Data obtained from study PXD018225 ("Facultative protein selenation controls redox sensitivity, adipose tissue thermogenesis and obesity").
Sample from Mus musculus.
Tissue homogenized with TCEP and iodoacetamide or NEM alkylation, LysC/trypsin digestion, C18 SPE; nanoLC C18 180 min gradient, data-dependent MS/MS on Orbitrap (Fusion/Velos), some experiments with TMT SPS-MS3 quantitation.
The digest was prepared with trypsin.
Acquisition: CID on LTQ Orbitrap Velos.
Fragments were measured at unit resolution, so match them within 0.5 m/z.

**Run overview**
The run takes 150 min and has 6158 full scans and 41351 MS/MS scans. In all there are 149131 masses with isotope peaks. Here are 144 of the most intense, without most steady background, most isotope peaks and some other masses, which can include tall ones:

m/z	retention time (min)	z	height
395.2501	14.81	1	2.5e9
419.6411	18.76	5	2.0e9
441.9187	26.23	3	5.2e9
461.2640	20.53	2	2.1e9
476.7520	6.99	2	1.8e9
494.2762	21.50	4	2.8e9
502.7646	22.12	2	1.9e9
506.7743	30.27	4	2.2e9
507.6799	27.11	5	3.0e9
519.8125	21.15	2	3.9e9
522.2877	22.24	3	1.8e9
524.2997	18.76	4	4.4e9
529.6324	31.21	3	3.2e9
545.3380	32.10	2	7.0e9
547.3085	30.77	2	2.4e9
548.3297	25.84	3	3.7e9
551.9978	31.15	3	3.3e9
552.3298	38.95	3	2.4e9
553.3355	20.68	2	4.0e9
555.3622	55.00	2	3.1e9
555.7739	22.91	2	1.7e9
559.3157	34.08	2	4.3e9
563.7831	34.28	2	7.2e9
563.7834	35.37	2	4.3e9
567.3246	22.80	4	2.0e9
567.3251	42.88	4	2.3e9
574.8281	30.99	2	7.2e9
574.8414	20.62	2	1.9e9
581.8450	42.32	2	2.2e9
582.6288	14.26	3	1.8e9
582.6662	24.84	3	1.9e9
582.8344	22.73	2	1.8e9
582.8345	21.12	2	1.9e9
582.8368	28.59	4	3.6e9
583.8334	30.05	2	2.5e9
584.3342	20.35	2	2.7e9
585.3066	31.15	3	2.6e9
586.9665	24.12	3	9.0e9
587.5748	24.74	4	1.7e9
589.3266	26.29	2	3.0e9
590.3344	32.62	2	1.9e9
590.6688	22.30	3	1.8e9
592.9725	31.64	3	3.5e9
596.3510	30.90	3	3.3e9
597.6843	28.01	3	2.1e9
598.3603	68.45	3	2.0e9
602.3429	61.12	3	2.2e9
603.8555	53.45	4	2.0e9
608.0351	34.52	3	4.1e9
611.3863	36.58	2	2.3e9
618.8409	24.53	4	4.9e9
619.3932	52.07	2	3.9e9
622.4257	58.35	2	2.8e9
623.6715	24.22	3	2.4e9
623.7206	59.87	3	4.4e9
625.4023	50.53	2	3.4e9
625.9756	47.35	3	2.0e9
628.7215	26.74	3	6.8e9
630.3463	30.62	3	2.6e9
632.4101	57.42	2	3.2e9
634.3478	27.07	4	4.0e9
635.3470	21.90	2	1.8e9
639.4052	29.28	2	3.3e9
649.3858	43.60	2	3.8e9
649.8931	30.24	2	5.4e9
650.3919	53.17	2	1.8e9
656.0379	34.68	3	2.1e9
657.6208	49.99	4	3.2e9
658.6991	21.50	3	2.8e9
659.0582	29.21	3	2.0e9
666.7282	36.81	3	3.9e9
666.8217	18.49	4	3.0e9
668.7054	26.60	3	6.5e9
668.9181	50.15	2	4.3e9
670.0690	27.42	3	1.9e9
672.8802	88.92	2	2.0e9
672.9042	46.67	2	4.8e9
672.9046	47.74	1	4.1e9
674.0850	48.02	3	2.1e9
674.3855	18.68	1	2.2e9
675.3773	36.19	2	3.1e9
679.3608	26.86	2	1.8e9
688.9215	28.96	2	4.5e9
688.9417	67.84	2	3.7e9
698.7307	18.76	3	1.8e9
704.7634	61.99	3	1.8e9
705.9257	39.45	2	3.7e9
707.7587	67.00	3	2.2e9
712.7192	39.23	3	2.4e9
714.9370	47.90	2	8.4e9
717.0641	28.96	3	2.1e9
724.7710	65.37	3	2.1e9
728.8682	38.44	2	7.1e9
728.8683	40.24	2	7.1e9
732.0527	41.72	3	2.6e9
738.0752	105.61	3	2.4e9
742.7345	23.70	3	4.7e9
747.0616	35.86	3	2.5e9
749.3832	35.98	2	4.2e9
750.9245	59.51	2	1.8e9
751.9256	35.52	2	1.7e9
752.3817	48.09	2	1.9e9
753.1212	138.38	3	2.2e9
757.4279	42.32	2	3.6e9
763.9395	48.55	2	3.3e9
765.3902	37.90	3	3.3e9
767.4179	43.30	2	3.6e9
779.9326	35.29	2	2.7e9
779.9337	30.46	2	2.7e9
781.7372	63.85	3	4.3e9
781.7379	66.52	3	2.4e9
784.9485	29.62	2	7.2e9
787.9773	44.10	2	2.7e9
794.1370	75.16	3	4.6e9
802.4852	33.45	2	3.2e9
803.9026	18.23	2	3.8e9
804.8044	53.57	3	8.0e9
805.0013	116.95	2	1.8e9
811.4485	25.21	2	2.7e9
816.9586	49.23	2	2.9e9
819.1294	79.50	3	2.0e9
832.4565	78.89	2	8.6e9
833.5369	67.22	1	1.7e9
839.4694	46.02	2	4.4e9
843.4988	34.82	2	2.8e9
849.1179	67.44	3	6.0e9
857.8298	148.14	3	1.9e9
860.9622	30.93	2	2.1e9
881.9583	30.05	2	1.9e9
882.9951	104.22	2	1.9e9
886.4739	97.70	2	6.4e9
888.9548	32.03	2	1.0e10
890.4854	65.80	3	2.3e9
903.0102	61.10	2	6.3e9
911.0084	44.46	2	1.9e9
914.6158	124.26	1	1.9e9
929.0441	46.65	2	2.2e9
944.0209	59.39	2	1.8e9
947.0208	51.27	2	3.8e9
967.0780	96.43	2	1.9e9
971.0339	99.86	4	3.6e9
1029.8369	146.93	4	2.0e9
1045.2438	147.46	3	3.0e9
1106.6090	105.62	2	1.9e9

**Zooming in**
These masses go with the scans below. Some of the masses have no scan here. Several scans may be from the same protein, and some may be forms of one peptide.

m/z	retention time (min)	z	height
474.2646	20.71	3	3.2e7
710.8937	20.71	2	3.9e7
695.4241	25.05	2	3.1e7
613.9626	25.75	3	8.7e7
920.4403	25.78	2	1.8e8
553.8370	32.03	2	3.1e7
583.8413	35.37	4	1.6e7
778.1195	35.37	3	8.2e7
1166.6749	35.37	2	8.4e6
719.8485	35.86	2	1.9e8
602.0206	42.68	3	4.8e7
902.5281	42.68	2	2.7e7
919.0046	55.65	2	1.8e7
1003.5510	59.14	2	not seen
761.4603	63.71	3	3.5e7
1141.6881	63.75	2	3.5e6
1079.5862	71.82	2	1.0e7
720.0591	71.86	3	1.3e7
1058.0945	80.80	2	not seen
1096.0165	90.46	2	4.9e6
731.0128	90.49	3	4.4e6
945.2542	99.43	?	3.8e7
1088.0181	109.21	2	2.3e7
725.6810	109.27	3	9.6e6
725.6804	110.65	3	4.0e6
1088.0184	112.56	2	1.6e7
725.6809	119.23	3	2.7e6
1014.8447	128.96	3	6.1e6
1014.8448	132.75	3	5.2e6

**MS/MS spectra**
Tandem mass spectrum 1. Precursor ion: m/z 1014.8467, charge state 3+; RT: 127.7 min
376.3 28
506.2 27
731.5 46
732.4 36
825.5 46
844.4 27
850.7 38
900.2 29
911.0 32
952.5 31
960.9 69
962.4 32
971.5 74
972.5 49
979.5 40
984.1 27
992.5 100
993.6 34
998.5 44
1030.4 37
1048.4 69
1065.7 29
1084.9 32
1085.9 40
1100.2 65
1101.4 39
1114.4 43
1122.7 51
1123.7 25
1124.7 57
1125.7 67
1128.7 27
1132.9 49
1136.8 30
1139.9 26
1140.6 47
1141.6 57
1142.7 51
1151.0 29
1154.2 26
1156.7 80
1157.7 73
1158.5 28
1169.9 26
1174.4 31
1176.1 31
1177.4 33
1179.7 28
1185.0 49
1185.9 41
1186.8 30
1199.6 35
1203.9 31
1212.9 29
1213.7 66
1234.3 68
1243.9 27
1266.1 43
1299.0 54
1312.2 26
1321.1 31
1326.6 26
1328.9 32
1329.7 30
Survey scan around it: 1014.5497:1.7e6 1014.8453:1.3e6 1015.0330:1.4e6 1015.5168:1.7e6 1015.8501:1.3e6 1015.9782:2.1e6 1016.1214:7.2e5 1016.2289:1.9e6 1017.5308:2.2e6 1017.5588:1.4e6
Top hit: (tmt)-LQMEAGLC(nem)EEQLNQADALLQSDIR
Confidence: 0.90
Protein: Plectin (Plec, Q9QXS1)
Identified fragments:
376.3 28 unassigned
506.2 27 unassigned
731.5 46 y6 or b4
732.4 36 unassigned
825.5 46 unassigned
844.4 27 y7
850.7 38 b12^2+
900.2 29 unassigned
911.0 32 unassigned
952.5 31 unassigned
960.9 69 unassigned
962.4 32 unassigned
971.5 74 b14^2+
972.5 49 unassigned
979.5 40 unassigned
984.1 27 unassigned
992.5 100 unassigned
993.6 34 unassigned
998.5 44 unassigned
1030.4 37 y9
1048.4 69 unassigned
1065.7 29 unassigned
1084.9 32 unassigned
1085.9 40 unassigned
1100.2 65 b17^2+
1101.4 39 unassigned
1114.4 43 unassigned
1122.7 51 unassigned
1123.7 25 unassigned
1124.7 57 unassigned
1125.7 67 unassigned
1128.7 27 unassigned
1132.9 49 unassigned
1136.8 30 unassigned
1139.9 26 unassigned
1140.6 47 unassigned
1141.6 57 unassigned
1142.7 51 unassigned
1151.0 29 unassigned
1154.2 26 unassigned
1156.7 80 y20^2+ or b18^2+
1157.7 73 unassigned
1158.5 28 unassigned
1169.9 26 unassigned
1174.4 31 unassigned
1176.1 31 unassigned
1177.4 33 unassigned
1179.7 28 unassigned
1185.0 49 unassigned
1185.9 41 unassigned
1186.8 30 unassigned
1199.6 35 unassigned
1203.9 31 unassigned
1212.9 29 unassigned
1213.7 66 unassigned
1234.3 68 unassigned
1243.9 27 unassigned
1266.1 43 unassigned
1299.0 54 unassigned
1312.2 26 unassigned
1321.1 31 b21^2+
1326.6 26 unassigned
1328.9 32 unassigned
1329.7 30 unassigned

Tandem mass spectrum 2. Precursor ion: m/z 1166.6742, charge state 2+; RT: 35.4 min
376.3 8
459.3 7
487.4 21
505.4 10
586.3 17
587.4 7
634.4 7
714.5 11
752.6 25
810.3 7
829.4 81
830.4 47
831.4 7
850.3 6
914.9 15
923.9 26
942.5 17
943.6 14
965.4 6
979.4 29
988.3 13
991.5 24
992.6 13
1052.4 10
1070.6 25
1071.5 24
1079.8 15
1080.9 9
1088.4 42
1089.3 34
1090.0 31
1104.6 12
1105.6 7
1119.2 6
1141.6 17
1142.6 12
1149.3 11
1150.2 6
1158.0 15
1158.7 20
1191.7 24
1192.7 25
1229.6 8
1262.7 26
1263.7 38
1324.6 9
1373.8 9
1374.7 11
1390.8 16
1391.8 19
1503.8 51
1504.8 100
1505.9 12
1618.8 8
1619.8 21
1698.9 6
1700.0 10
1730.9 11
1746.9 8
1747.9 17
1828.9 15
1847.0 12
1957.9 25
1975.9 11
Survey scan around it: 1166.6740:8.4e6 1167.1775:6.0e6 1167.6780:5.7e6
Top hit: (tmt)-QEVQDLQASLK(tmt)EEK(tmt)
Confidence: 0.99
Protein: Early endosome antigen 1 (Eea1, Q8BL66)
Identified fragments:
376.3 8 y1
459.3 7 a2
487.4 21 b2 or y2-18
505.4 10 y2
586.3 17 b3
587.4 7 b3 M+1
634.4 7 y3
714.5 11 b4
752.6 25 y9^2+
810.3 7 y10^2+
829.4 81 b5
830.4 47 b5 M+1
831.4 7 unassigned
850.3 6 unassigned
914.9 15 unassigned
923.9 26 unassigned
942.5 17 b6
943.6 14 unassigned
965.4 6 unassigned
979.4 29 unassigned
988.3 13 y13^2+
991.5 24 y4
992.6 13 y4 M+1
1052.4 10 unassigned
1070.6 25 b7
1071.5 24 unassigned
1079.8 15 unassigned
1080.9 9 unassigned
1088.4 42 unassigned
1089.3 34 unassigned
1090.0 31 unassigned
1104.6 12 y5
1105.6 7 y5 M+1
1119.2 6 unassigned
1141.6 17 b8
1142.6 12 b8 M+1
1149.3 11 unassigned
1150.2 6 unassigned
1158.0 15 unassigned
1158.7 20 unassigned
1191.7 24 y6
1192.7 25 unassigned
1229.6 8 unassigned
1262.7 26 y7
1263.7 38 unassigned
1324.6 9 b10-17
1373.8 9 y8-17
1374.7 11 unassigned
1390.8 16 y8
1391.8 19 unassigned
1503.8 51 y9
1504.8 100 unassigned
1505.9 12 unassigned
1618.8 8 y10
1619.8 21 unassigned
1698.9 6 b11
1700.0 10 unassigned
1730.9 11 unassigned
1746.9 8 y11
1747.9 17 unassigned
1828.9 15 unassigned
1847.0 12 unassigned
1957.9 25 unassigned
1975.9 11 unassigned

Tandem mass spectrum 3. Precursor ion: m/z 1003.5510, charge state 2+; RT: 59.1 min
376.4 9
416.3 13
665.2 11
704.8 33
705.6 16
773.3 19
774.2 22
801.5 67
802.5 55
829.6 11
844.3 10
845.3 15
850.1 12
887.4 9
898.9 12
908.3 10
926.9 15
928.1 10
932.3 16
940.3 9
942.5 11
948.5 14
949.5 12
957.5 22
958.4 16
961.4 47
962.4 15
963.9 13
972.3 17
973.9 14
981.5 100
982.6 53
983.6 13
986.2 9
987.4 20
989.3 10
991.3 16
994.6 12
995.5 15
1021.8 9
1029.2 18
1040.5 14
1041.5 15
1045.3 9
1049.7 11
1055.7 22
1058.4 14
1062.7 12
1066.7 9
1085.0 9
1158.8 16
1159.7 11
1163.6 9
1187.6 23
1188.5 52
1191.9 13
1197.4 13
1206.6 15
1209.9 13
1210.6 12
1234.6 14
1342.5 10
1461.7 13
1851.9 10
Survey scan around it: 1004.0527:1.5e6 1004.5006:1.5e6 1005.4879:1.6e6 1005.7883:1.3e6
Top hit: (tmt)-ADEVEALTFPPSSGK(tmt)
Confidence: 0.99
Protein: Striatin (Strn, O55106)
Identified fragments:
376.4 9 y1
416.3 13 b2
665.2 11 unassigned
704.8 33 unassigned
705.6 16 unassigned
773.3 19 b5
774.2 22 unassigned
801.5 67 y6
802.5 55 unassigned
829.6 11 unassigned
844.3 10 b6
845.3 15 unassigned
850.1 12 unassigned
887.4 9 unassigned
898.9 12 unassigned
908.3 10 unassigned
926.9 15 unassigned
928.1 10 unassigned
932.3 16 unassigned
940.3 9 unassigned
942.5 11 unassigned
948.5 14 y7
949.5 12 unassigned
957.5 22 b7
958.4 16 b7 M+1
961.4 47 unassigned
962.4 15 unassigned
963.9 13 unassigned
972.3 17 unassigned
973.9 14 unassigned
981.5 100 unassigned
982.6 53 unassigned
983.6 13 unassigned
986.2 9 unassigned
987.4 20 unassigned
989.3 10 unassigned
991.3 16 unassigned
994.6 12 prec-18^2+
995.5 15 unassigned
1021.8 9 unassigned
1029.2 18 unassigned
1040.5 14 b8-18
1041.5 15 unassigned
1045.3 9 unassigned
1049.7 11 y8
1055.7 22 unassigned
1058.4 14 b8
1062.7 12 unassigned
1066.7 9 unassigned
1085.0 9 unassigned
1158.8 16 unassigned
1159.7 11 unassigned
1163.6 9 unassigned
1187.6 23 b9-18
1188.5 52 unassigned
1191.9 13 unassigned
1197.4 13 unassigned
1206.6 15 unassigned
1209.9 13 unassigned
1210.6 12 unassigned
1234.6 14 unassigned
1342.5 10 unassigned
1461.7 13 y12
1851.9 10 unassigned

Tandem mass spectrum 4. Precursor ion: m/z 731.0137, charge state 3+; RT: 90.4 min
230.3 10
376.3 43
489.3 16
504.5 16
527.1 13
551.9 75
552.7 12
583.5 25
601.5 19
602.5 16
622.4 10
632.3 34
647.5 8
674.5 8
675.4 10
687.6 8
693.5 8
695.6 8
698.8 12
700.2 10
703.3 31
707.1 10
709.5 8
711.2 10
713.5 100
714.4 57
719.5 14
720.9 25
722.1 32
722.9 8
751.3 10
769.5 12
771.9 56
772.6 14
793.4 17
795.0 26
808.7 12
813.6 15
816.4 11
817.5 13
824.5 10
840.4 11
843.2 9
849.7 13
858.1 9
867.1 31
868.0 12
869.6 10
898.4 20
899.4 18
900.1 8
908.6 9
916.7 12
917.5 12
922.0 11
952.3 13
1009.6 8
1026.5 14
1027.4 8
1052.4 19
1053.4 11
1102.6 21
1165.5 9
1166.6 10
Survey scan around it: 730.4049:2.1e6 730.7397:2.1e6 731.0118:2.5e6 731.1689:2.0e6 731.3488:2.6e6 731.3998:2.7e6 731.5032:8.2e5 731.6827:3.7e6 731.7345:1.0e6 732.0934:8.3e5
Top hit: (tmt)-YGM(ox)NC(nem)LIQFEDFANR
Confidence: 0.90
Protein: NADP-dependent malic enzyme (Me1, P06801)
Identified fragments:
230.3 10 unassigned
376.3 43 y6^2+
489.3 16 y4-18
504.5 16 unassigned
527.1 13 unassigned
551.9 75 unassigned
552.7 12 unassigned
583.5 25 b7^2+
601.5 19 unassigned
602.5 16 unassigned
622.4 10 y5
632.3 34 unassigned
647.5 8 b8^2+
674.5 8 unassigned
675.4 10 unassigned
687.6 8 unassigned
693.5 8 unassigned
695.6 8 unassigned
698.8 12 unassigned
700.2 10 unassigned
703.3 31 unassigned
707.1 10 unassigned
709.5 8 unassigned
711.2 10 b4
713.5 100 unassigned
714.4 57 unassigned
719.5 14 unassigned
720.9 25 b9^2+
722.1 32 unassigned
722.9 8 unassigned
751.3 10 y6
769.5 12 unassigned
771.9 56 unassigned
772.6 14 unassigned
793.4 17 unassigned
795.0 26 unassigned
808.7 12 unassigned
813.6 15 unassigned
816.4 11 unassigned
817.5 13 unassigned
824.5 10 unassigned
840.4 11 unassigned
843.2 9 b11^2+
849.7 13 unassigned
858.1 9 unassigned
867.1 31 unassigned
868.0 12 unassigned
869.6 10 unassigned
898.4 20 y7
899.4 18 unassigned
900.1 8 y14^2+
908.6 9 unassigned
916.7 12 b12^2+
917.5 12 unassigned
922.0 11 unassigned
952.3 13 b13^2+
1009.6 8 unassigned
1026.5 14 y8
1027.4 8 y8 M+1
1052.4 19 b6
1053.4 11 b6 M+1
1102.6 21 unassigned
1165.5 9 b7
1166.6 10 unassigned

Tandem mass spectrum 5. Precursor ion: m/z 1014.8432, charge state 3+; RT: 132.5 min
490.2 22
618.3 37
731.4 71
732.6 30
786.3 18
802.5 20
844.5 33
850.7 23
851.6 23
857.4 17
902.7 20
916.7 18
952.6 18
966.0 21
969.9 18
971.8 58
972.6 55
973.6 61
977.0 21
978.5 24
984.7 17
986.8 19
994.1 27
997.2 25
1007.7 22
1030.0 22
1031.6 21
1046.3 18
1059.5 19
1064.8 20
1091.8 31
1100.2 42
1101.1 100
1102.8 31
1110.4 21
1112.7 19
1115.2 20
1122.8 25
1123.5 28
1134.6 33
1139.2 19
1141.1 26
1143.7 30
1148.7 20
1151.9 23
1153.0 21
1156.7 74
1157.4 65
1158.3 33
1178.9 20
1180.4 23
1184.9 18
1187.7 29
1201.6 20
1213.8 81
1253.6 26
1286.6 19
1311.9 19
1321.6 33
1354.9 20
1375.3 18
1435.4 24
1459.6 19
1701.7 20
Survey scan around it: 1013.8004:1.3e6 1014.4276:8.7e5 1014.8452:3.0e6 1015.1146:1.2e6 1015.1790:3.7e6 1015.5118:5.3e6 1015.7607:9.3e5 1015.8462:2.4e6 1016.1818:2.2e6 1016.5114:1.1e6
Same precursor as scan 1, but 5 min later. The peaks in common include that scan's b12^2+, b14^2+, b17^2+ and y7.
Top hit: (tmt)-LQMEAGLC(nem)EEQLNQADALLQSDIR
Confidence: 0.90
Protein: Plectin (Plec, Q9QXS1)
Identified fragments:
490.2 22 y4
618.3 37 y5
731.4 71 y6 or b4
732.6 30 unassigned
786.3 18 unassigned
802.5 20 b5
844.5 33 y7
850.7 23 b12^2+
851.6 23 unassigned
857.4 17 y15^2+
902.7 20 unassigned
916.7 18 unassigned
952.6 18 unassigned
966.0 21 unassigned
969.9 18 unassigned
971.8 58 b14^2+
972.6 55 unassigned
973.6 61 unassigned
977.0 21 unassigned
978.5 24 unassigned
984.7 17 unassigned
986.8 19 unassigned
994.1 27 unassigned
997.2 25 unassigned
1007.7 22 unassigned
1030.0 22 unassigned
1031.6 21 unassigned
1046.3 18 unassigned
1059.5 19 unassigned
1064.8 20 b16^2+
1091.8 31 unassigned
1100.2 42 b17^2+
1101.1 100 unassigned
1102.8 31 unassigned
1110.4 21 unassigned
1112.7 19 unassigned
1115.2 20 unassigned
1122.8 25 unassigned
1123.5 28 unassigned
1134.6 33 unassigned
1139.2 19 unassigned
1141.1 26 unassigned
1143.7 30 unassigned
1148.7 20 unassigned
1151.9 23 unassigned
1153.0 21 unassigned
1156.7 74 y20^2+ or b18^2+
1157.4 65 unassigned
1158.3 33 unassigned
1178.9 20 unassigned
1180.4 23 unassigned
1184.9 18 unassigned
1187.7 29 unassigned
1201.6 20 unassigned
1213.8 81 unassigned
1253.6 26 unassigned
1286.6 19 y22^2+
1311.9 19 b21-18^2+
1321.6 33 unassigned
1354.9 20 unassigned
1375.3 18 unassigned
1435.4 24 unassigned
1459.6 19 unassigned
1701.7 20 unassigned

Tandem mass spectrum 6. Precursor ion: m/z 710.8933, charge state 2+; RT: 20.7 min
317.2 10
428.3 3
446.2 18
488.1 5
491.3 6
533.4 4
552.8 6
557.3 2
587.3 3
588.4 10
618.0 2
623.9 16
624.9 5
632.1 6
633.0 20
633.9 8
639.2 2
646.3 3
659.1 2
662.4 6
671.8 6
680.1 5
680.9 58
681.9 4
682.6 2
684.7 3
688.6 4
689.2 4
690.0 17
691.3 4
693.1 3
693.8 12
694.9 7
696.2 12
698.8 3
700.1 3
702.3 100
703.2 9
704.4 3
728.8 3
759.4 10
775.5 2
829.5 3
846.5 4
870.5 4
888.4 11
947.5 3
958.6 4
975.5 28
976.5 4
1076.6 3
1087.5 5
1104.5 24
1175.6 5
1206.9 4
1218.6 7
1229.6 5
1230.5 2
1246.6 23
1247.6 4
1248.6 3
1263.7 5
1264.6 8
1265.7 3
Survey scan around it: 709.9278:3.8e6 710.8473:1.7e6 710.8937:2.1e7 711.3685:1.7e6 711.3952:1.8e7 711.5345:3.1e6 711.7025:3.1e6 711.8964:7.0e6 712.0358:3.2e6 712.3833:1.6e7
Top hit: (tmt)-FRELAEEAAR
Confidence: 0.99
Protein: Plectin (Plec, Q9QXS1)
Identified fragments:
317.2 10 y3
428.3 3 unassigned
446.2 18 y4
488.1 5 unassigned
491.3 6 unassigned
533.4 4 b2
552.8 6 unassigned
557.3 2 unassigned
587.3 3 unassigned
588.4 10 b8^2+
618.0 2 unassigned
623.9 16 b9^2+
624.9 5 unassigned
632.1 6 unassigned
633.0 20 unassigned
633.9 8 unassigned
639.2 2 unassigned
646.3 3 y6
659.1 2 unassigned
662.4 6 b3
671.8 6 unassigned
680.1 5 unassigned
680.9 58 unassigned
681.9 4 unassigned
682.6 2 unassigned
684.7 3 unassigned
688.6 4 unassigned
689.2 4 unassigned
690.0 17 unassigned
691.3 4 unassigned
693.1 3 unassigned
693.8 12 unassigned
694.9 7 unassigned
696.2 12 unassigned
698.8 3 unassigned
700.1 3 unassigned
702.3 100 prec-18^2+
703.2 9 unassigned
704.4 3 unassigned
728.8 3 unassigned
759.4 10 y7
775.5 2 b4
829.5 3 b5-17
846.5 4 b5
870.5 4 unassigned
888.4 11 y8
947.5 3 a6
958.6 4 b6-17
975.5 28 b6
976.5 4 b6 M+1
1076.6 3 a7
1087.5 5 b7-17
1104.5 24 b7
1175.6 5 b8
1206.9 4 unassigned
1218.6 7 unassigned
1229.6 5 b9-17
1230.5 2 b9-17 M+1
1246.6 23 b9
1247.6 4 b9 M+1
1248.6 3 unassigned
1263.7 5 unassigned
1264.6 8 unassigned
1265.7 3 unassigned

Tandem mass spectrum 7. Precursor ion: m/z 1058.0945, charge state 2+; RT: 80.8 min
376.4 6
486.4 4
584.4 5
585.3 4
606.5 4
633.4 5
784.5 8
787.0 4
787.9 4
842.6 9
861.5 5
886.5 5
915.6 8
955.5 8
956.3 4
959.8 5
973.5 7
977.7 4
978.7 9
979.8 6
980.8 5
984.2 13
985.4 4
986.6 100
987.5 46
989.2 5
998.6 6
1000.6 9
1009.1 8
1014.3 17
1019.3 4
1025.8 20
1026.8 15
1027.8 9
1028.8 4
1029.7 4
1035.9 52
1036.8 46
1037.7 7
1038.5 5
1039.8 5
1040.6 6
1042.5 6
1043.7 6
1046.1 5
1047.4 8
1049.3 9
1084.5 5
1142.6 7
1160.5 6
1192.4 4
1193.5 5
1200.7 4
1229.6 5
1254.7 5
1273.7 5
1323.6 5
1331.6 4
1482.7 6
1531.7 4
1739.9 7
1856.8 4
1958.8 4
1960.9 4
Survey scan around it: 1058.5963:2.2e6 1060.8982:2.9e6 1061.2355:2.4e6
Top hit: (tmt)-QQVQELLGELDEQK(tmt)
Confidence: 0.90
Protein: Epidermal growth factor receptor substrate 15 (Eps15, P42567)
Identified fragments:
376.4 6 y1
486.4 4 unassigned
584.4 5 unassigned
585.3 4 unassigned
606.5 4 unassigned
633.4 5 y3
784.5 8 unassigned
787.0 4 unassigned
787.9 4 unassigned
842.6 9 b5
861.5 5 y5
886.5 5 unassigned
915.6 8 unassigned
955.5 8 b6
956.3 4 b6 M+1
959.8 5 unassigned
973.5 7 y6-17
977.7 4 unassigned
978.7 9 unassigned
979.8 6 unassigned
980.8 5 unassigned
984.2 13 unassigned
985.4 4 unassigned
986.6 100 unassigned
987.5 46 unassigned
989.2 5 unassigned
998.6 6 unassigned
1000.6 9 unassigned
1009.1 8 unassigned
1014.3 17 unassigned
1019.3 4 unassigned
1025.8 20 unassigned
1026.8 15 unassigned
1027.8 9 unassigned
1028.8 4 unassigned
1029.7 4 unassigned
1035.9 52 unassigned
1036.8 46 unassigned
1037.7 7 unassigned
1038.5 5 unassigned
1039.8 5 unassigned
1040.6 6 a7
1042.5 6 unassigned
1043.7 6 unassigned
1046.1 5 unassigned
1047.4 8 y7
1049.3 9 prec-18^2+
1084.5 5 unassigned
1142.6 7 y8-18
1160.5 6 y8
1192.4 4 unassigned
1193.5 5 unassigned
1200.7 4 unassigned
1229.6 5 unassigned
1254.7 5 b9
1273.7 5 y9
1323.6 5 unassigned
1331.6 4 unassigned
1482.7 6 b11
1531.7 4 unassigned
1739.9 7 unassigned
1856.8 4 unassigned
1958.8 4 unassigned
1960.9 4 unassigned

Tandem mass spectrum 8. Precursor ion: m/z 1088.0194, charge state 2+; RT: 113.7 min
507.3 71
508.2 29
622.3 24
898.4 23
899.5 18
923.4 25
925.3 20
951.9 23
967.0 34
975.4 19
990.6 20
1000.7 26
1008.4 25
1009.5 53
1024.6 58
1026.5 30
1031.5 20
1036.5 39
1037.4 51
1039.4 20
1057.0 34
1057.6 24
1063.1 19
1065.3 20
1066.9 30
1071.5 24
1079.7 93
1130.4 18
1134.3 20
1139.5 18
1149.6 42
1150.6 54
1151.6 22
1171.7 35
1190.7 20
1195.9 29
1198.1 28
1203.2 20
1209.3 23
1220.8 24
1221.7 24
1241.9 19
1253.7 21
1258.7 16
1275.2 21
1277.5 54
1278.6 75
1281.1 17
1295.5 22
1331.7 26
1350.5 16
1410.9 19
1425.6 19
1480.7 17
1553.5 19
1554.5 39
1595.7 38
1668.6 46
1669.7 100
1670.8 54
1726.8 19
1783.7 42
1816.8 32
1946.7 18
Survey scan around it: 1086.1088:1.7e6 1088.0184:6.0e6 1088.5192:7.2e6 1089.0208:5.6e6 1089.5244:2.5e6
Against scan 4, the neutral mass is about 16.00 Da lighter. The peaks in common include scan 4's y5, y7 and y8. Shifted by that mass: that scan's b6 to 1036.5, b7 to 1149.6.
Top hit: (tmt)-YGMNC(nem)LIQFEDFANR
Confidence: 0.99
Protein: NADP-dependent malic enzyme (Me1, P06801)
Identified fragments:
507.3 71 y4
508.2 29 y4 M+1
622.3 24 y5
898.4 23 y7
899.5 18 unassigned
923.4 25 b5
925.3 20 unassigned
951.9 23 unassigned
967.0 34 unassigned
975.4 19 unassigned
990.6 20 unassigned
1000.7 26 unassigned
1008.4 25 a6 or y8-18
1009.5 53 unassigned
1024.6 58 unassigned
1026.5 30 y8
1031.5 20 unassigned
1036.5 39 b6
1037.4 51 unassigned
1039.4 20 unassigned
1057.0 34 unassigned
1057.6 24 unassigned
1063.1 19 unassigned
1065.3 20 unassigned
1066.9 30 unassigned
1071.5 24 unassigned
1079.7 93 unassigned
1130.4 18 unassigned
1134.3 20 unassigned
1139.5 18 y9
1149.6 42 b7
1150.6 54 unassigned
1151.6 22 unassigned
1171.7 35 unassigned
1190.7 20 unassigned
1195.9 29 unassigned
1198.1 28 unassigned
1203.2 20 unassigned
1209.3 23 unassigned
1220.8 24 unassigned
1221.7 24 unassigned
1241.9 19 unassigned
1253.7 21 unassigned
1258.7 16 unassigned
1275.2 21 unassigned
1277.5 54 b8
1278.6 75 unassigned
1281.1 17 unassigned
1295.5 22 unassigned
1331.7 26 unassigned
1350.5 16 unassigned
1410.9 19 unassigned
1425.6 19 unassigned
1480.7 17 y11
1553.5 19 b10
1554.5 39 unassigned
1595.7 38 unassigned
1668.6 46 b11
1669.7 100 unassigned
1670.8 54 unassigned
1726.8 19 unassigned
1783.7 42 unassigned
1816.8 32 unassigned
1946.7 18 unassigned

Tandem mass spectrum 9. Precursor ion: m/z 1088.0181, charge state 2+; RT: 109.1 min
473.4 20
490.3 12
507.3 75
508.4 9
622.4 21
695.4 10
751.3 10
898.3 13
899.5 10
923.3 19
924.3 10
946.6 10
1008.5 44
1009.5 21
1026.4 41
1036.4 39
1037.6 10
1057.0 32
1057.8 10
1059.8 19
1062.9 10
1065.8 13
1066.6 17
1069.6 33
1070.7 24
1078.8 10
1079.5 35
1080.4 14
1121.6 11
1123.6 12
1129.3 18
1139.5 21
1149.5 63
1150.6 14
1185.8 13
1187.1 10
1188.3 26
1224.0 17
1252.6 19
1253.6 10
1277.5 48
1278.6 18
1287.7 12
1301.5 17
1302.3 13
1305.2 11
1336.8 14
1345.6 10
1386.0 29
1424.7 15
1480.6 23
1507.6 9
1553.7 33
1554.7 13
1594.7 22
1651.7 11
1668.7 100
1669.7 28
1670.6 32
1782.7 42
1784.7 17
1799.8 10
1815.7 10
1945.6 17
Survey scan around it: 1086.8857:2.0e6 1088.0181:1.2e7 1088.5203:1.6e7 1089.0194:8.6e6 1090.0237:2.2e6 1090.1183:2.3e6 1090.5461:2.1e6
Same precursor as scan 8, but 5 min earlier. Shared peaks include that scan's b10, b11, y4, y5, y7, y8, y9 and y11.
Top hit: (tmt)-YGMNC(nem)LIQFEDFANR
Confidence: 0.99
Protein: NADP-dependent malic enzyme (Me1, P06801)
Identified fragments:
473.4 20 unassigned
490.3 12 y4-17
507.3 75 y4
508.4 9 y4 M+1
622.4 21 y5
695.4 10 b4
751.3 10 y6
898.3 13 y7
899.5 10 unassigned
923.3 19 b5
924.3 10 b5 M+1
946.6 10 unassigned
1008.5 44 a6
1009.5 21 unassigned
1026.4 41 y8
1036.4 39 b6
1037.6 10 b6 M+1
1057.0 32 unassigned
1057.8 10 unassigned
1059.8 19 unassigned
1062.9 10 unassigned
1065.8 13 unassigned
1066.6 17 unassigned
1069.6 33 unassigned
1070.7 24 unassigned
1078.8 10 prec-18^2+
1079.5 35 unassigned
1080.4 14 unassigned
1121.6 11 a7 or y9-18
1123.6 12 unassigned
1129.3 18 unassigned
1139.5 21 y9
1149.5 63 b7
1150.6 14 b7 M+1
1185.8 13 unassigned
1187.1 10 unassigned
1188.3 26 unassigned
1224.0 17 unassigned
1252.6 19 y10
1253.6 10 y10 M+1
1277.5 48 b8
1278.6 18 b8 M+1
1287.7 12 unassigned
1301.5 17 unassigned
1302.3 13 unassigned
1305.2 11 unassigned
1336.8 14 unassigned
1345.6 10 unassigned
1386.0 29 unassigned
1424.7 15 b9
1480.6 23 y11
1507.6 9 unassigned
1553.7 33 b10
1554.7 13 b10 M+1
1594.7 22 y12
1651.7 11 b11-17
1668.7 100 b11
1669.7 28 b11 M+1
1670.6 32 unassigned
1782.7 42 y14
1784.7 17 unassigned
1799.8 10 unassigned
1815.7 10 b12
1945.6 17 unassigned

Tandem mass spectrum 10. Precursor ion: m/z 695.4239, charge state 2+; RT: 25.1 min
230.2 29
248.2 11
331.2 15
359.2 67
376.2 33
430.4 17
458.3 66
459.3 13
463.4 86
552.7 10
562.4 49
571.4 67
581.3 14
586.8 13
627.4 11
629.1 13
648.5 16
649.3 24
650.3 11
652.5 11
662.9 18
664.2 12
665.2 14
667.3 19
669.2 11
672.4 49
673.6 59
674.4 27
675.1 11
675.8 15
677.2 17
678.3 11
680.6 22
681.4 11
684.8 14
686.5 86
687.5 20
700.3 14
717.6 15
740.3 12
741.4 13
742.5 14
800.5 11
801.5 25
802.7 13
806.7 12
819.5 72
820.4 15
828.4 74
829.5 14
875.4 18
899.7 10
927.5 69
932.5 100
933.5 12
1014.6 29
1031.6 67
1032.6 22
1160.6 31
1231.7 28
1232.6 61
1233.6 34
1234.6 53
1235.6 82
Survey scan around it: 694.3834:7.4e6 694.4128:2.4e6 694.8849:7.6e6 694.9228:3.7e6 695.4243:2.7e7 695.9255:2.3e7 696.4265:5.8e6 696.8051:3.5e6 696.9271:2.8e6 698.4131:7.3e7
Top hit: (tmt)-EVLEQVSK(tmt)
Confidence: 0.99
Protein: Acyl-CoA synthetase short-chain family member 3, mitochondrial (Acss3, Q14DH7)
Identified fragments:
230.2 29 unassigned
248.2 11 unassigned
331.2 15 a1
359.2 67 b1
376.2 33 y1
430.4 17 a2
458.3 66 b2
459.3 13 b2 M+1
463.4 86 y2
552.7 10 unassigned
562.4 49 y3
571.4 67 b3
581.3 14 unassigned
586.8 13 unassigned
627.4 11 unassigned
629.1 13 unassigned
648.5 16 unassigned
649.3 24 unassigned
650.3 11 unassigned
652.5 11 unassigned
662.9 18 unassigned
664.2 12 unassigned
665.2 14 unassigned
667.3 19 unassigned
669.2 11 unassigned
672.4 49 unassigned
673.6 59 unassigned
674.4 27 unassigned
675.1 11 unassigned
675.8 15 unassigned
677.2 17 unassigned
678.3 11 unassigned
680.6 22 unassigned
681.4 11 unassigned
684.8 14 unassigned
686.5 86 prec-18^2+
687.5 20 unassigned
700.3 14 b4
717.6 15 unassigned
740.3 12 unassigned
741.4 13 unassigned
742.5 14 unassigned
800.5 11 unassigned
801.5 25 unassigned
802.7 13 unassigned
806.7 12 unassigned
819.5 72 y5
820.4 15 y5 M+1
828.4 74 b5
829.5 14 b5 M+1
875.4 18 unassigned
899.7 10 unassigned
927.5 69 b6
932.5 100 y6
933.5 12 y6 M+1
1014.6 29 b7
1031.6 67 y7
1032.6 22 y7 M+1
1160.6 31 unassigned
1231.7 28 unassigned
1232.6 61 unassigned
1233.6 34 unassigned
1234.6 53 unassigned
1235.6 82 unassigned

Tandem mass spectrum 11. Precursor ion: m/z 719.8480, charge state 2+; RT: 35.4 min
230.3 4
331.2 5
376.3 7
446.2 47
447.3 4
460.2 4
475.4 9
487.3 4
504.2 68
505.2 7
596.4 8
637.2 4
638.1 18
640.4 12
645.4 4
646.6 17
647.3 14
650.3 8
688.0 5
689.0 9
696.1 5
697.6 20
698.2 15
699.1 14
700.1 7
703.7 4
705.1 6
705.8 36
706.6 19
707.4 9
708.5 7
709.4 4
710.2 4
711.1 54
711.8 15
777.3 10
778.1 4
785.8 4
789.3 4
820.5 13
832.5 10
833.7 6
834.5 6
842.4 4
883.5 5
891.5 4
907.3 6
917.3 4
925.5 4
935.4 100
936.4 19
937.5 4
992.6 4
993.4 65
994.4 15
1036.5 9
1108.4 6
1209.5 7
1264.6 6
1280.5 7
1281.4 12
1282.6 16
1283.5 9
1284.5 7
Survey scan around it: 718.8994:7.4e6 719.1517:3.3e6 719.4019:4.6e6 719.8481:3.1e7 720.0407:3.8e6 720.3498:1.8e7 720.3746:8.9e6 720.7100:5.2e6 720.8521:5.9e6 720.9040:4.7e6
Top hit: (tmt)-TDGFGIDTC(nem)R
Confidence: 0.99
Protein: Calpain small subunit 1 (Capns1, O88456)
Identified fragments:
230.3 4 unassigned
331.2 5 b1
376.3 7 unassigned
446.2 47 b2
447.3 4 b2 M+1
460.2 4 unassigned
475.4 9 a3
487.3 4 y3-17
504.2 68 y3
505.2 7 y3 M+1
596.4 8 unassigned
637.2 4 unassigned
638.1 18 unassigned
640.4 12 unassigned
645.4 4 unassigned
646.6 17 unassigned
647.3 14 unassigned
650.3 8 b4
688.0 5 unassigned
689.0 9 unassigned
696.1 5 unassigned
697.6 20 unassigned
698.2 15 unassigned
699.1 14 unassigned
700.1 7 unassigned
703.7 4 unassigned
705.1 6 unassigned
705.8 36 unassigned
706.6 19 unassigned
707.4 9 b5
708.5 7 unassigned
709.4 4 unassigned
710.2 4 unassigned
711.1 54 prec-18^2+
711.8 15 unassigned
777.3 10 unassigned
778.1 4 unassigned
785.8 4 unassigned
789.3 4 y6
820.5 13 b6
832.5 10 unassigned
833.7 6 unassigned
834.5 6 unassigned
842.4 4 unassigned
883.5 5 unassigned
891.5 4 unassigned
907.3 6 unassigned
917.3 4 unassigned
925.5 4 unassigned
935.4 100 b7
936.4 19 y7
937.5 4 y7 M+1
992.6 4 unassigned
993.4 65 y8
994.4 15 y8 M+1
1036.5 9 b8
1108.4 6 y9
1209.5 7 unassigned
1264.6 6 b9
1280.5 7 unassigned
1281.4 12 unassigned
1282.6 16 unassigned
1283.5 9 unassigned
1284.5 7 unassigned

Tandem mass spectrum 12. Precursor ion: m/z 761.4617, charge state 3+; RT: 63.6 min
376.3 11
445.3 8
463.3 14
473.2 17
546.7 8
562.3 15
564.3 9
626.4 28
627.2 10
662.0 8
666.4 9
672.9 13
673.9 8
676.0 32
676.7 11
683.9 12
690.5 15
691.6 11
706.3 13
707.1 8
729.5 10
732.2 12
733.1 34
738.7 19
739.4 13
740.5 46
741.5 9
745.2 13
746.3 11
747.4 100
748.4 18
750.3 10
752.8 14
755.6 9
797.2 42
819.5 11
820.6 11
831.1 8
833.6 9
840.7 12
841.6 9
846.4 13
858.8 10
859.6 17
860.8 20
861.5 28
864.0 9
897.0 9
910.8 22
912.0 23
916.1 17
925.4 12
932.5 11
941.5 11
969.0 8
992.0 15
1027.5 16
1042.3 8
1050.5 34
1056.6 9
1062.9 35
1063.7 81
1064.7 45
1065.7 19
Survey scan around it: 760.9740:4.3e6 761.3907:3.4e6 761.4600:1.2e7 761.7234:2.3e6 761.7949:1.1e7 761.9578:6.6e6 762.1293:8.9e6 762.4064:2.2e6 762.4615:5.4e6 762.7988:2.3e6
Compared with scan 10, the neutral mass is about 892.53 Da heavier. Shared peaks include that scan's y1, y2, y3, y5 and y6.
Top hit: (tmt)-ATISYK(tmt)EVLEQVSK(tmt)
Confidence: 0.99
Protein: Acyl-CoA synthetase short-chain family member 3, mitochondrial (Acss3, Q14DH7)
Identified fragments:
376.3 11 y1
445.3 8 y2-18
463.3 14 y2
473.2 17 unassigned
546.7 8 unassigned
562.3 15 y3
564.3 9 unassigned
626.4 28 b7^2+
627.2 10 unassigned
662.0 8 unassigned
666.4 9 unassigned
672.9 13 unassigned
673.9 8 unassigned
676.0 32 b8^2+
676.7 11 unassigned
683.9 12 unassigned
690.5 15 y4
691.6 11 unassigned
706.3 13 unassigned
707.1 8 unassigned
729.5 10 unassigned
732.2 12 unassigned
733.1 34 unassigned
738.7 19 unassigned
739.4 13 unassigned
740.5 46 unassigned
741.5 9 unassigned
745.2 13 unassigned
746.3 11 unassigned
747.4 100 b5-18
748.4 18 b5-18 M+1
750.3 10 unassigned
752.8 14 unassigned
755.6 9 prec-18^3+
797.2 42 b10^2+
819.5 11 y5
820.6 11 unassigned
831.1 8 unassigned
833.6 9 unassigned
840.7 12 unassigned
841.6 9 unassigned
846.4 13 unassigned
858.8 10 unassigned
859.6 17 unassigned
860.8 20 unassigned
861.5 28 unassigned
864.0 9 unassigned
897.0 9 unassigned
910.8 22 b12^2+
912.0 23 unassigned
916.1 17 unassigned
925.4 12 unassigned
932.5 11 y6
941.5 11 unassigned
969.0 8 unassigned
992.0 15 unassigned
1027.5 16 unassigned
1042.3 8 unassigned
1050.5 34 unassigned
1056.6 9 unassigned
1062.9 35 unassigned
1063.7 81 unassigned
1064.7 45 unassigned
1065.7 19 unassigned

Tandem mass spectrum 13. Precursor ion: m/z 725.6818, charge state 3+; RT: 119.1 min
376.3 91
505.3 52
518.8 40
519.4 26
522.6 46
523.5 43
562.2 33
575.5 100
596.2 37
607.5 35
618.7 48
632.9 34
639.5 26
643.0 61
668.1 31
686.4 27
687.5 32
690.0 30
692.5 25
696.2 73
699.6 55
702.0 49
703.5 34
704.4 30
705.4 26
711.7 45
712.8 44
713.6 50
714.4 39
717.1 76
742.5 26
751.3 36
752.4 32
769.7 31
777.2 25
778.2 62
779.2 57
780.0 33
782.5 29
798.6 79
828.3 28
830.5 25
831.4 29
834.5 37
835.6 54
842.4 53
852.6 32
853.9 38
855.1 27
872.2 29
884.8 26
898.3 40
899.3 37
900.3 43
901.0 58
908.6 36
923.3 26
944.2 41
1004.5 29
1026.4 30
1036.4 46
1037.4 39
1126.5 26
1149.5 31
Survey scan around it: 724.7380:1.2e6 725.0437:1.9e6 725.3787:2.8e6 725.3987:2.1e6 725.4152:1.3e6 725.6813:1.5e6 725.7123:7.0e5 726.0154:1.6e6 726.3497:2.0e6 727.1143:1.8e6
The same neutral mass as scan 8, at another charge, but 5 min later. Shared peaks include that scan's b5, b6, b7, y7 and y8.
Top hit: (tmt)-YGMNC(nem)LIQFEDFANR
Confidence: 0.90
Protein: NADP-dependent malic enzyme (Me1, P06801)
Identified fragments:
376.3 91 unassigned
505.3 52 unassigned
518.8 40 unassigned
519.4 26 unassigned
522.6 46 unassigned
523.5 43 unassigned
562.2 33 unassigned
575.5 100 b7^2+
596.2 37 unassigned
607.5 35 unassigned
618.7 48 unassigned
632.9 34 unassigned
639.5 26 b8^2+
643.0 61 unassigned
668.1 31 unassigned
686.4 27 unassigned
687.5 32 unassigned
690.0 30 unassigned
692.5 25 unassigned
696.2 73 unassigned
699.6 55 unassigned
702.0 49 unassigned
703.5 34 unassigned
704.4 30 unassigned
705.4 26 unassigned
711.7 45 unassigned
712.8 44 unassigned
713.6 50 unassigned
714.4 39 unassigned
717.1 76 unassigned
742.5 26 unassigned
751.3 36 y6
752.4 32 unassigned
769.7 31 unassigned
777.2 25 b10^2+
778.2 62 unassigned
779.2 57 unassigned
780.0 33 unassigned
782.5 29 unassigned
798.6 79 unassigned
828.3 28 unassigned
830.5 25 unassigned
831.4 29 unassigned
834.5 37 unassigned
835.6 54 unassigned
842.4 53 unassigned
852.6 32 unassigned
853.9 38 unassigned
855.1 27 unassigned
872.2 29 unassigned
884.8 26 unassigned
898.3 40 y7
899.3 37 unassigned
900.3 43 unassigned
901.0 58 unassigned
908.6 36 b12^2+
923.3 26 b5
944.2 41 b13^2+
1004.5 29 unassigned
1026.4 30 y8
1036.4 46 b6
1037.4 39 unassigned
1126.5 26 unassigned
1149.5 31 b7

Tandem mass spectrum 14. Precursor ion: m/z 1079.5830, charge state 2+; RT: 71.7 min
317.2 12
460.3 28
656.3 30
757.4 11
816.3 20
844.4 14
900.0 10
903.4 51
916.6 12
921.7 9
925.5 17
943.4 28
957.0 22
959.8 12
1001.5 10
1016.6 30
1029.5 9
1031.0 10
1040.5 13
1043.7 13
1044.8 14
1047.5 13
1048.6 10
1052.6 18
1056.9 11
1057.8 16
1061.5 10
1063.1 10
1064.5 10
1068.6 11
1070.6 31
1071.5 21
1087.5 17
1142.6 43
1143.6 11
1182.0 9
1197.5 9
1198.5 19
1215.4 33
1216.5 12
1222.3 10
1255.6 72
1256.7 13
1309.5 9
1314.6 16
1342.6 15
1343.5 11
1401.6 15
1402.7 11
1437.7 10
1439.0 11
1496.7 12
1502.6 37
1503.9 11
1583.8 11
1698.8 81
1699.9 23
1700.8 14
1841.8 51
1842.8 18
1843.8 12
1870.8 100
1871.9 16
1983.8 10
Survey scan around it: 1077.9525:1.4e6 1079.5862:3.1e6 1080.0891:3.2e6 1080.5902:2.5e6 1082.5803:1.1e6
Top hit: (tmt)-SPLETSVQAISLQDGDLR
Confidence: 0.99
Protein: Reduced folate transporter (Slc19a1, P41438)
Identified fragments:
317.2 12 b1
460.3 28 y4
656.3 30 b4
757.4 11 b5
816.3 20 y7
844.4 14 b6
900.0 10 unassigned
903.4 51 y8
916.6 12 unassigned
921.7 9 y17^2+
925.5 17 b7-18
943.4 28 b7
957.0 22 unassigned
959.8 12 unassigned
1001.5 10 unassigned
1016.6 30 y9
1029.5 9 unassigned
1031.0 10 unassigned
1040.5 13 unassigned
1043.7 13 unassigned
1044.8 14 unassigned
1047.5 13 unassigned
1048.6 10 unassigned
1052.6 18 unassigned
1056.9 11 unassigned
1057.8 16 unassigned
1061.5 10 unassigned
1063.1 10 unassigned
1064.5 10 unassigned
1068.6 11 unassigned
1070.6 31 prec-18^2+
1071.5 21 b8
1087.5 17 y10
1142.6 43 b9
1143.6 11 b9 M+1
1182.0 9 unassigned
1197.5 9 y11-18
1198.5 19 y11-17
1215.4 33 y11
1216.5 12 y11 M+1
1222.3 10 unassigned
1255.6 72 b10
1256.7 13 b10 M+1
1309.5 9 unassigned
1314.6 16 y12
1342.6 15 b11
1343.5 11 b11 M+1
1401.6 15 y13
1402.7 11 y13 M+1
1437.7 10 b12-18
1439.0 11 unassigned
1496.7 12 unassigned
1502.6 37 y14
1503.9 11 unassigned
1583.8 11 b13
1698.8 81 b14
1699.9 23 b14 M+1
1700.8 14 unassigned
1841.8 51 y17
1842.8 18 y17 M+1
1843.8 12 unassigned
1870.8 100 b16
1871.9 16 b16 M+1
1983.8 10 unassigned

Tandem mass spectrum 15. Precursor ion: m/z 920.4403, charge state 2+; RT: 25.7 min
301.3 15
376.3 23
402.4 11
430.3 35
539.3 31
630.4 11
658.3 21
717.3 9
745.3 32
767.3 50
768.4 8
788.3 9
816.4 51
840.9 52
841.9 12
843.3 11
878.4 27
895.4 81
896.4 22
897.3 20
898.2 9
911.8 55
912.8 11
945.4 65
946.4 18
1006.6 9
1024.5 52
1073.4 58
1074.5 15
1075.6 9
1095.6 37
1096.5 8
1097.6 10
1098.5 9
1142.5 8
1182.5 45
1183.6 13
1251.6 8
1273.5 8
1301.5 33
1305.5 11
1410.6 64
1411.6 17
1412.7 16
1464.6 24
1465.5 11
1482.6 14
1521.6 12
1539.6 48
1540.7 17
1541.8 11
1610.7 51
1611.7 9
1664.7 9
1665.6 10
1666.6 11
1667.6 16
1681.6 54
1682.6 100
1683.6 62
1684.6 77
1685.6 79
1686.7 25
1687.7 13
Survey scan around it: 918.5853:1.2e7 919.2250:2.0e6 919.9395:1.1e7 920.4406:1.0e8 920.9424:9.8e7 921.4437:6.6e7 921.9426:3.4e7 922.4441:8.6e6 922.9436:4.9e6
Top hit: (tmt)-AEC(nem)SAEQC(nem)YK(tmt)
Confidence: 0.99
Protein: NADP-dependent malic enzyme (Me1, P06801)
Identified fragments:
301.3 15 b1
376.3 23 y1
402.4 11 unassigned
430.3 35 b2
539.3 31 y2
630.4 11 a3
658.3 21 b3
717.3 9 a4
745.3 32 b4
767.3 50 y3
768.4 8 y3 M+1
788.3 9 a5
816.4 51 b5
840.9 52 unassigned
841.9 12 unassigned
843.3 11 unassigned
878.4 27 y4-17
895.4 81 y4
896.4 22 y4 M+1
897.3 20 unassigned
898.2 9 unassigned
911.8 55 prec-18^2+
912.8 11 unassigned
945.4 65 b6
946.4 18 b6 M+1
1006.6 9 unassigned
1024.5 52 y5
1073.4 58 b7
1074.5 15 b7 M+1
1075.6 9 unassigned
1095.6 37 y6
1096.5 8 y6 M+1
1097.6 10 unassigned
1098.5 9 unassigned
1142.5 8 unassigned
1182.5 45 y7
1183.6 13 y7 M+1
1251.6 8 unassigned
1273.5 8 a8
1301.5 33 b8
1305.5 11 unassigned
1410.6 64 y8
1411.6 17 y8 M+1
1412.7 16 unassigned
1464.6 24 b9
1465.5 11 b9 M+1
1482.6 14 unassigned
1521.6 12 y9-18
1539.6 48 y9
1540.7 17 y9 M+1
1541.8 11 unassigned
1610.7 51 unassigned
1611.7 9 unassigned
1664.7 9 unassigned
1665.6 10 unassigned
1666.6 11 unassigned
1667.6 16 unassigned
1681.6 54 unassigned
1682.6 100 unassigned
1683.6 62 unassigned
1684.6 77 unassigned
1685.6 79 unassigned
1686.7 25 unassigned
1687.7 13 unassigned

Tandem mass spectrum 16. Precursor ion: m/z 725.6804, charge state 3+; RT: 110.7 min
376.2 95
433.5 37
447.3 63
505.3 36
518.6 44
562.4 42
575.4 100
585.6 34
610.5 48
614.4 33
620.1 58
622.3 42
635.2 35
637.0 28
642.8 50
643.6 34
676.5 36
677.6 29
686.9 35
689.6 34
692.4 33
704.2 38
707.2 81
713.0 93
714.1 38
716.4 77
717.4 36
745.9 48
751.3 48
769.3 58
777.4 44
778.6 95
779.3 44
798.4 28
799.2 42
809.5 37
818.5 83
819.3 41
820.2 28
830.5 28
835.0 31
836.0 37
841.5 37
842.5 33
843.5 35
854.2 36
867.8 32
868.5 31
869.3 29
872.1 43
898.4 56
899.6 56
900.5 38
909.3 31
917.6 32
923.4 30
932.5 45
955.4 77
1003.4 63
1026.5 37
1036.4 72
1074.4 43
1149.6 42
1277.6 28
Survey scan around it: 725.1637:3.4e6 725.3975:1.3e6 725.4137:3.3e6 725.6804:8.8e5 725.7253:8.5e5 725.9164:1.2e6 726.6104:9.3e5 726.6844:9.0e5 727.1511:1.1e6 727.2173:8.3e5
The same neutral mass as scan 9, in a different charge state, but 2 min later. Shared peaks include scan 9's b5, b6, b7, b8, y5, y6, y7 and y8.
Top hit: (tmt)-YGMNC(nem)LIQFEDFANR
Confidence: 0.90
Protein: NADP-dependent malic enzyme (Me1, P06801)
Identified fragments:
376.2 95 unassigned
433.5 37 unassigned
447.3 63 unassigned
505.3 36 unassigned
518.6 44 unassigned
562.4 42 unassigned
575.4 100 b7^2+
585.6 34 unassigned
610.5 48 unassigned
614.4 33 unassigned
620.1 58 unassigned
622.3 42 y5
635.2 35 unassigned
637.0 28 unassigned
642.8 50 unassigned
643.6 34 unassigned
676.5 36 unassigned
677.6 29 unassigned
686.9 35 unassigned
689.6 34 unassigned
692.4 33 unassigned
704.2 38 unassigned
707.2 81 unassigned
713.0 93 b9^2+
714.1 38 unassigned
716.4 77 unassigned
717.4 36 unassigned
745.9 48 unassigned
751.3 48 y6
769.3 58 unassigned
777.4 44 b10^2+
778.6 95 unassigned
779.3 44 unassigned
798.4 28 unassigned
799.2 42 unassigned
809.5 37 unassigned
818.5 83 unassigned
819.3 41 unassigned
820.2 28 unassigned
830.5 28 unassigned
835.0 31 b11^2+
836.0 37 unassigned
841.5 37 unassigned
842.5 33 unassigned
843.5 35 unassigned
854.2 36 unassigned
867.8 32 unassigned
868.5 31 unassigned
869.3 29 unassigned
872.1 43 unassigned
898.4 56 y7
899.6 56 unassigned
900.5 38 unassigned
909.3 31 unassigned
917.6 32 unassigned
923.4 30 b5
932.5 45 unassigned
955.4 77 unassigned
1003.4 63 unassigned
1026.5 37 y8
1036.4 72 b6
1074.4 43 unassigned
1149.6 42 b7
1277.6 28 b8

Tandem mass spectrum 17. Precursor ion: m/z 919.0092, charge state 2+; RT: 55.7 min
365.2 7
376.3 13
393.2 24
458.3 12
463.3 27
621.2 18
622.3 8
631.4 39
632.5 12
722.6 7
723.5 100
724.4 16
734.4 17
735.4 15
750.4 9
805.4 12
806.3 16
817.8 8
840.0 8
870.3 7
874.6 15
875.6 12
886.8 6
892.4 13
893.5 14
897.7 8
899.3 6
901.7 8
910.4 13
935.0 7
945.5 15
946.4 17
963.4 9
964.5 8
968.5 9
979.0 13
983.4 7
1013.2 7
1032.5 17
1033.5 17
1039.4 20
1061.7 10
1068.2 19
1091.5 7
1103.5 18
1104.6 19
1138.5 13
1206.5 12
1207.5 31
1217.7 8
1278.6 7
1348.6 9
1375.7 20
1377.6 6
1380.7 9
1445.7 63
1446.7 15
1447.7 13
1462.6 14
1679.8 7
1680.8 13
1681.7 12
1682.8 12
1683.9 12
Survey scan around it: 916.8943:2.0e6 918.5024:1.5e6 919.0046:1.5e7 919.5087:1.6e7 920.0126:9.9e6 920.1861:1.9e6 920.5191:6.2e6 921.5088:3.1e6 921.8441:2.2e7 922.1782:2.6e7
Top hit: (tmt)-C(nem)YIASAGADALAK(tmt)
Confidence: 0.90
Protein: Striatin (Strn, O55106)
Identified fragments:
365.2 7 unassigned
376.3 13 y1
393.2 24 unassigned
458.3 12 b1
463.3 27 unassigned
621.2 18 b2
622.3 8 b2 M+1
631.4 39 y4
632.5 12 y4 M+1
722.6 7 unassigned
723.5 100 unassigned
724.4 16 unassigned
734.4 17 b3
735.4 15 unassigned
750.4 9 unassigned
805.4 12 b4
806.3 16 unassigned
817.8 8 unassigned
840.0 8 unassigned
870.3 7 unassigned
874.6 15 y7
875.6 12 unassigned
886.8 6 unassigned
892.4 13 b5
893.5 14 unassigned
897.7 8 unassigned
899.3 6 unassigned
901.7 8 unassigned
910.4 13 unassigned
935.0 7 unassigned
945.5 15 y8
946.4 17 unassigned
963.4 9 b6
964.5 8 unassigned
968.5 9 unassigned
979.0 13 unassigned
983.4 7 unassigned
1013.2 7 unassigned
1032.5 17 y9
1033.5 17 unassigned
1039.4 20 unassigned
1061.7 10 unassigned
1068.2 19 unassigned
1091.5 7 b8
1103.5 18 y10
1104.6 19 unassigned
1138.5 13 unassigned
1206.5 12 b9
1207.5 31 unassigned
1217.7 8 unassigned
1278.6 7 unassigned
1348.6 9 unassigned
1375.7 20 unassigned
1377.6 6 unassigned
1380.7 9 unassigned
1445.7 63 unassigned
1446.7 15 unassigned
1447.7 13 unassigned
1462.6 14 unassigned
1679.8 7 unassigned
1680.8 13 unassigned
1681.7 12 unassigned
1682.8 12 unassigned
1683.9 12 unassigned

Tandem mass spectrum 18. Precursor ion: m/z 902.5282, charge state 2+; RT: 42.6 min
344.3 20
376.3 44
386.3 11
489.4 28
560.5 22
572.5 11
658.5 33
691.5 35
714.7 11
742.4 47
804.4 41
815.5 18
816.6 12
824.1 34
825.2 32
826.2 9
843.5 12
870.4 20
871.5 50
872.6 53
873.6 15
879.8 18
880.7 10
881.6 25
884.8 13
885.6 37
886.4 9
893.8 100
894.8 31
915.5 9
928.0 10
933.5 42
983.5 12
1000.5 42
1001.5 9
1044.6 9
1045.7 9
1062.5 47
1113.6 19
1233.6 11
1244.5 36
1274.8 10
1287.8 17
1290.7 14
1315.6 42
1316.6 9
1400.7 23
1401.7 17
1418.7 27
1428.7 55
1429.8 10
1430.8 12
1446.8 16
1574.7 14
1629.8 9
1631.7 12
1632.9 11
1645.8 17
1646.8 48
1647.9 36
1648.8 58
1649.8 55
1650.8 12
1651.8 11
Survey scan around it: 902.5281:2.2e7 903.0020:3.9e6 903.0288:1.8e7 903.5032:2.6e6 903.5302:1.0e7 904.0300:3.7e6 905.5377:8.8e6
Top hit: (tmt)-RQVEEEIMALK(tmt)
Confidence: 0.99
Protein: Plectin (Plec, Q9QXS1)
Identified fragments:
344.3 20 unassigned
376.3 44 y1
386.3 11 b1
489.4 28 y2
560.5 22 y3
572.5 11 unassigned
658.5 33 b9^2+
691.5 35 y4
714.7 11 unassigned
742.4 47 b4
804.4 41 y5
815.5 18 unassigned
816.6 12 unassigned
824.1 34 unassigned
825.2 32 unassigned
826.2 9 unassigned
843.5 12 a5
870.4 20 unassigned
871.5 50 b5
872.6 53 unassigned
873.6 15 unassigned
879.8 18 unassigned
880.7 10 unassigned
881.6 25 unassigned
884.8 13 unassigned
885.6 37 unassigned
886.4 9 unassigned
893.8 100 prec-18^2+
894.8 31 unassigned
915.5 9 y6-18
928.0 10 unassigned
933.5 42 y6
983.5 12 b6-17
1000.5 42 b6
1001.5 9 b6 M+1
1044.6 9 y7-18
1045.7 9 unassigned
1062.5 47 y7
1113.6 19 b7
1233.6 11 unassigned
1244.5 36 b8
1274.8 10 unassigned
1287.8 17 unassigned
1290.7 14 y9
1315.6 42 b9
1316.6 9 b9 M+1
1400.7 23 y10-18 or a10
1401.7 17 unassigned
1418.7 27 y10
1428.7 55 b10
1429.8 10 b10 M+1
1430.8 12 unassigned
1446.8 16 unassigned
1574.7 14 unassigned
1629.8 9 unassigned
1631.7 12 unassigned
1632.9 11 unassigned
1645.8 17 unassigned
1646.8 48 unassigned
1647.9 36 unassigned
1648.8 58 unassigned
1649.8 55 unassigned
1650.8 12 unassigned
1651.8 11 unassigned

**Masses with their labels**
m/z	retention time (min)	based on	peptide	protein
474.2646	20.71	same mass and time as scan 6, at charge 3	(tmt)-FRELAEEAAR	Plec
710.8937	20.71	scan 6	(tmt)-FRELAEEAAR	Plec
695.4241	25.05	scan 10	(tmt)-EVLEQVSK(tmt)	Acss3
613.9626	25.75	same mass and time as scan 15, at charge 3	(tmt)-AEC(nem)SAEQC(nem)YK(tmt)	Me1
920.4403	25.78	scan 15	(tmt)-AEC(nem)SAEQC(nem)YK(tmt)	Me1
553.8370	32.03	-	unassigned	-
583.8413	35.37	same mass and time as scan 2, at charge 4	(tmt)-QEVQDLQASLK(tmt)EEK(tmt)	Eea1
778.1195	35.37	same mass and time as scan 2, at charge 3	(tmt)-QEVQDLQASLK(tmt)EEK(tmt)	Eea1
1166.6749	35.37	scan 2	(tmt)-QEVQDLQASLK(tmt)EEK(tmt)	Eea1
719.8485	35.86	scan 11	(tmt)-TDGFGIDTC(nem)R	Capns1
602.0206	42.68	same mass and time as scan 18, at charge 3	(tmt)-RQVEEEIMALK(tmt)	Plec
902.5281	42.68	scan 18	(tmt)-RQVEEEIMALK(tmt)	Plec
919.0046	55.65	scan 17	(tmt)-C(nem)YIASAGADALAK(tmt)	Strn
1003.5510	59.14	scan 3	(tmt)-ADEVEALTFPPSSGK(tmt)	Strn
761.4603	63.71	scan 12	(tmt)-ATISYK(tmt)EVLEQVSK(tmt)	Acss3
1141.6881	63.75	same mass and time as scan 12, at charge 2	(tmt)-ATISYK(tmt)EVLEQVSK(tmt)	Acss3
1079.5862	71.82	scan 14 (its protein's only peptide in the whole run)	(tmt)-SPLETSVQAISLQDGDLR	Slc19a1 (rests on one peptide)
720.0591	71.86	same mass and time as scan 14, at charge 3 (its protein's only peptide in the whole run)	(tmt)-SPLETSVQAISLQDGDLR	Slc19a1 (rests on one peptide)
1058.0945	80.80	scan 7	(tmt)-QQVQELLGELDEQK(tmt)	Eps15
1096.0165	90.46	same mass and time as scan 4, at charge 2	(tmt)-YGM(ox)NC(nem)LIQFEDFANR	Me1
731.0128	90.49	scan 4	(tmt)-YGM(ox)NC(nem)LIQFEDFANR	Me1
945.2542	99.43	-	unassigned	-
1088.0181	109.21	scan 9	(tmt)-YGMNC(nem)LIQFEDFANR	Me1
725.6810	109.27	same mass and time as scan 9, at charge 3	(tmt)-YGMNC(nem)LIQFEDFANR	Me1
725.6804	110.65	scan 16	(tmt)-YGMNC(nem)LIQFEDFANR	Me1
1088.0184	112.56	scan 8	(tmt)-YGMNC(nem)LIQFEDFANR	Me1
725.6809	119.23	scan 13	(tmt)-YGMNC(nem)LIQFEDFANR	Me1
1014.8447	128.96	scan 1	(tmt)-LQMEAGLC(nem)EEQLNQADALLQSDIR	Plec
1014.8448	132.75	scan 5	(tmt)-LQMEAGLC(nem)EEQLNQADALLQSDIR	Plec

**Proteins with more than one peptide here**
- Scans 1, 5, 6 and 18: 3 peptides of Plectin (Plec, Q9QXS1). These scans cover residues 549-572, 1941-1950 and 2066-2076 of its 4691 residues.
- Scans 3 and 17: 2 peptides of Striatin (Strn, O55106). These scans cover residues 393-407 and 765-777 of its 780 residues.
- Scans 4, 8, 9, 13, 15 and 16: 2 peptides of NADP-dependent malic enzyme (Me1, P06801). These scans cover residues 236-250 and 413-422 of its 572 residues.
- Scans 10 and 12: 2 peptides of Acyl-CoA synthetase short-chain family member 3, mitochondrial (Acss3, Q14DH7). These scans cover residues 137-150 of its 682 residues.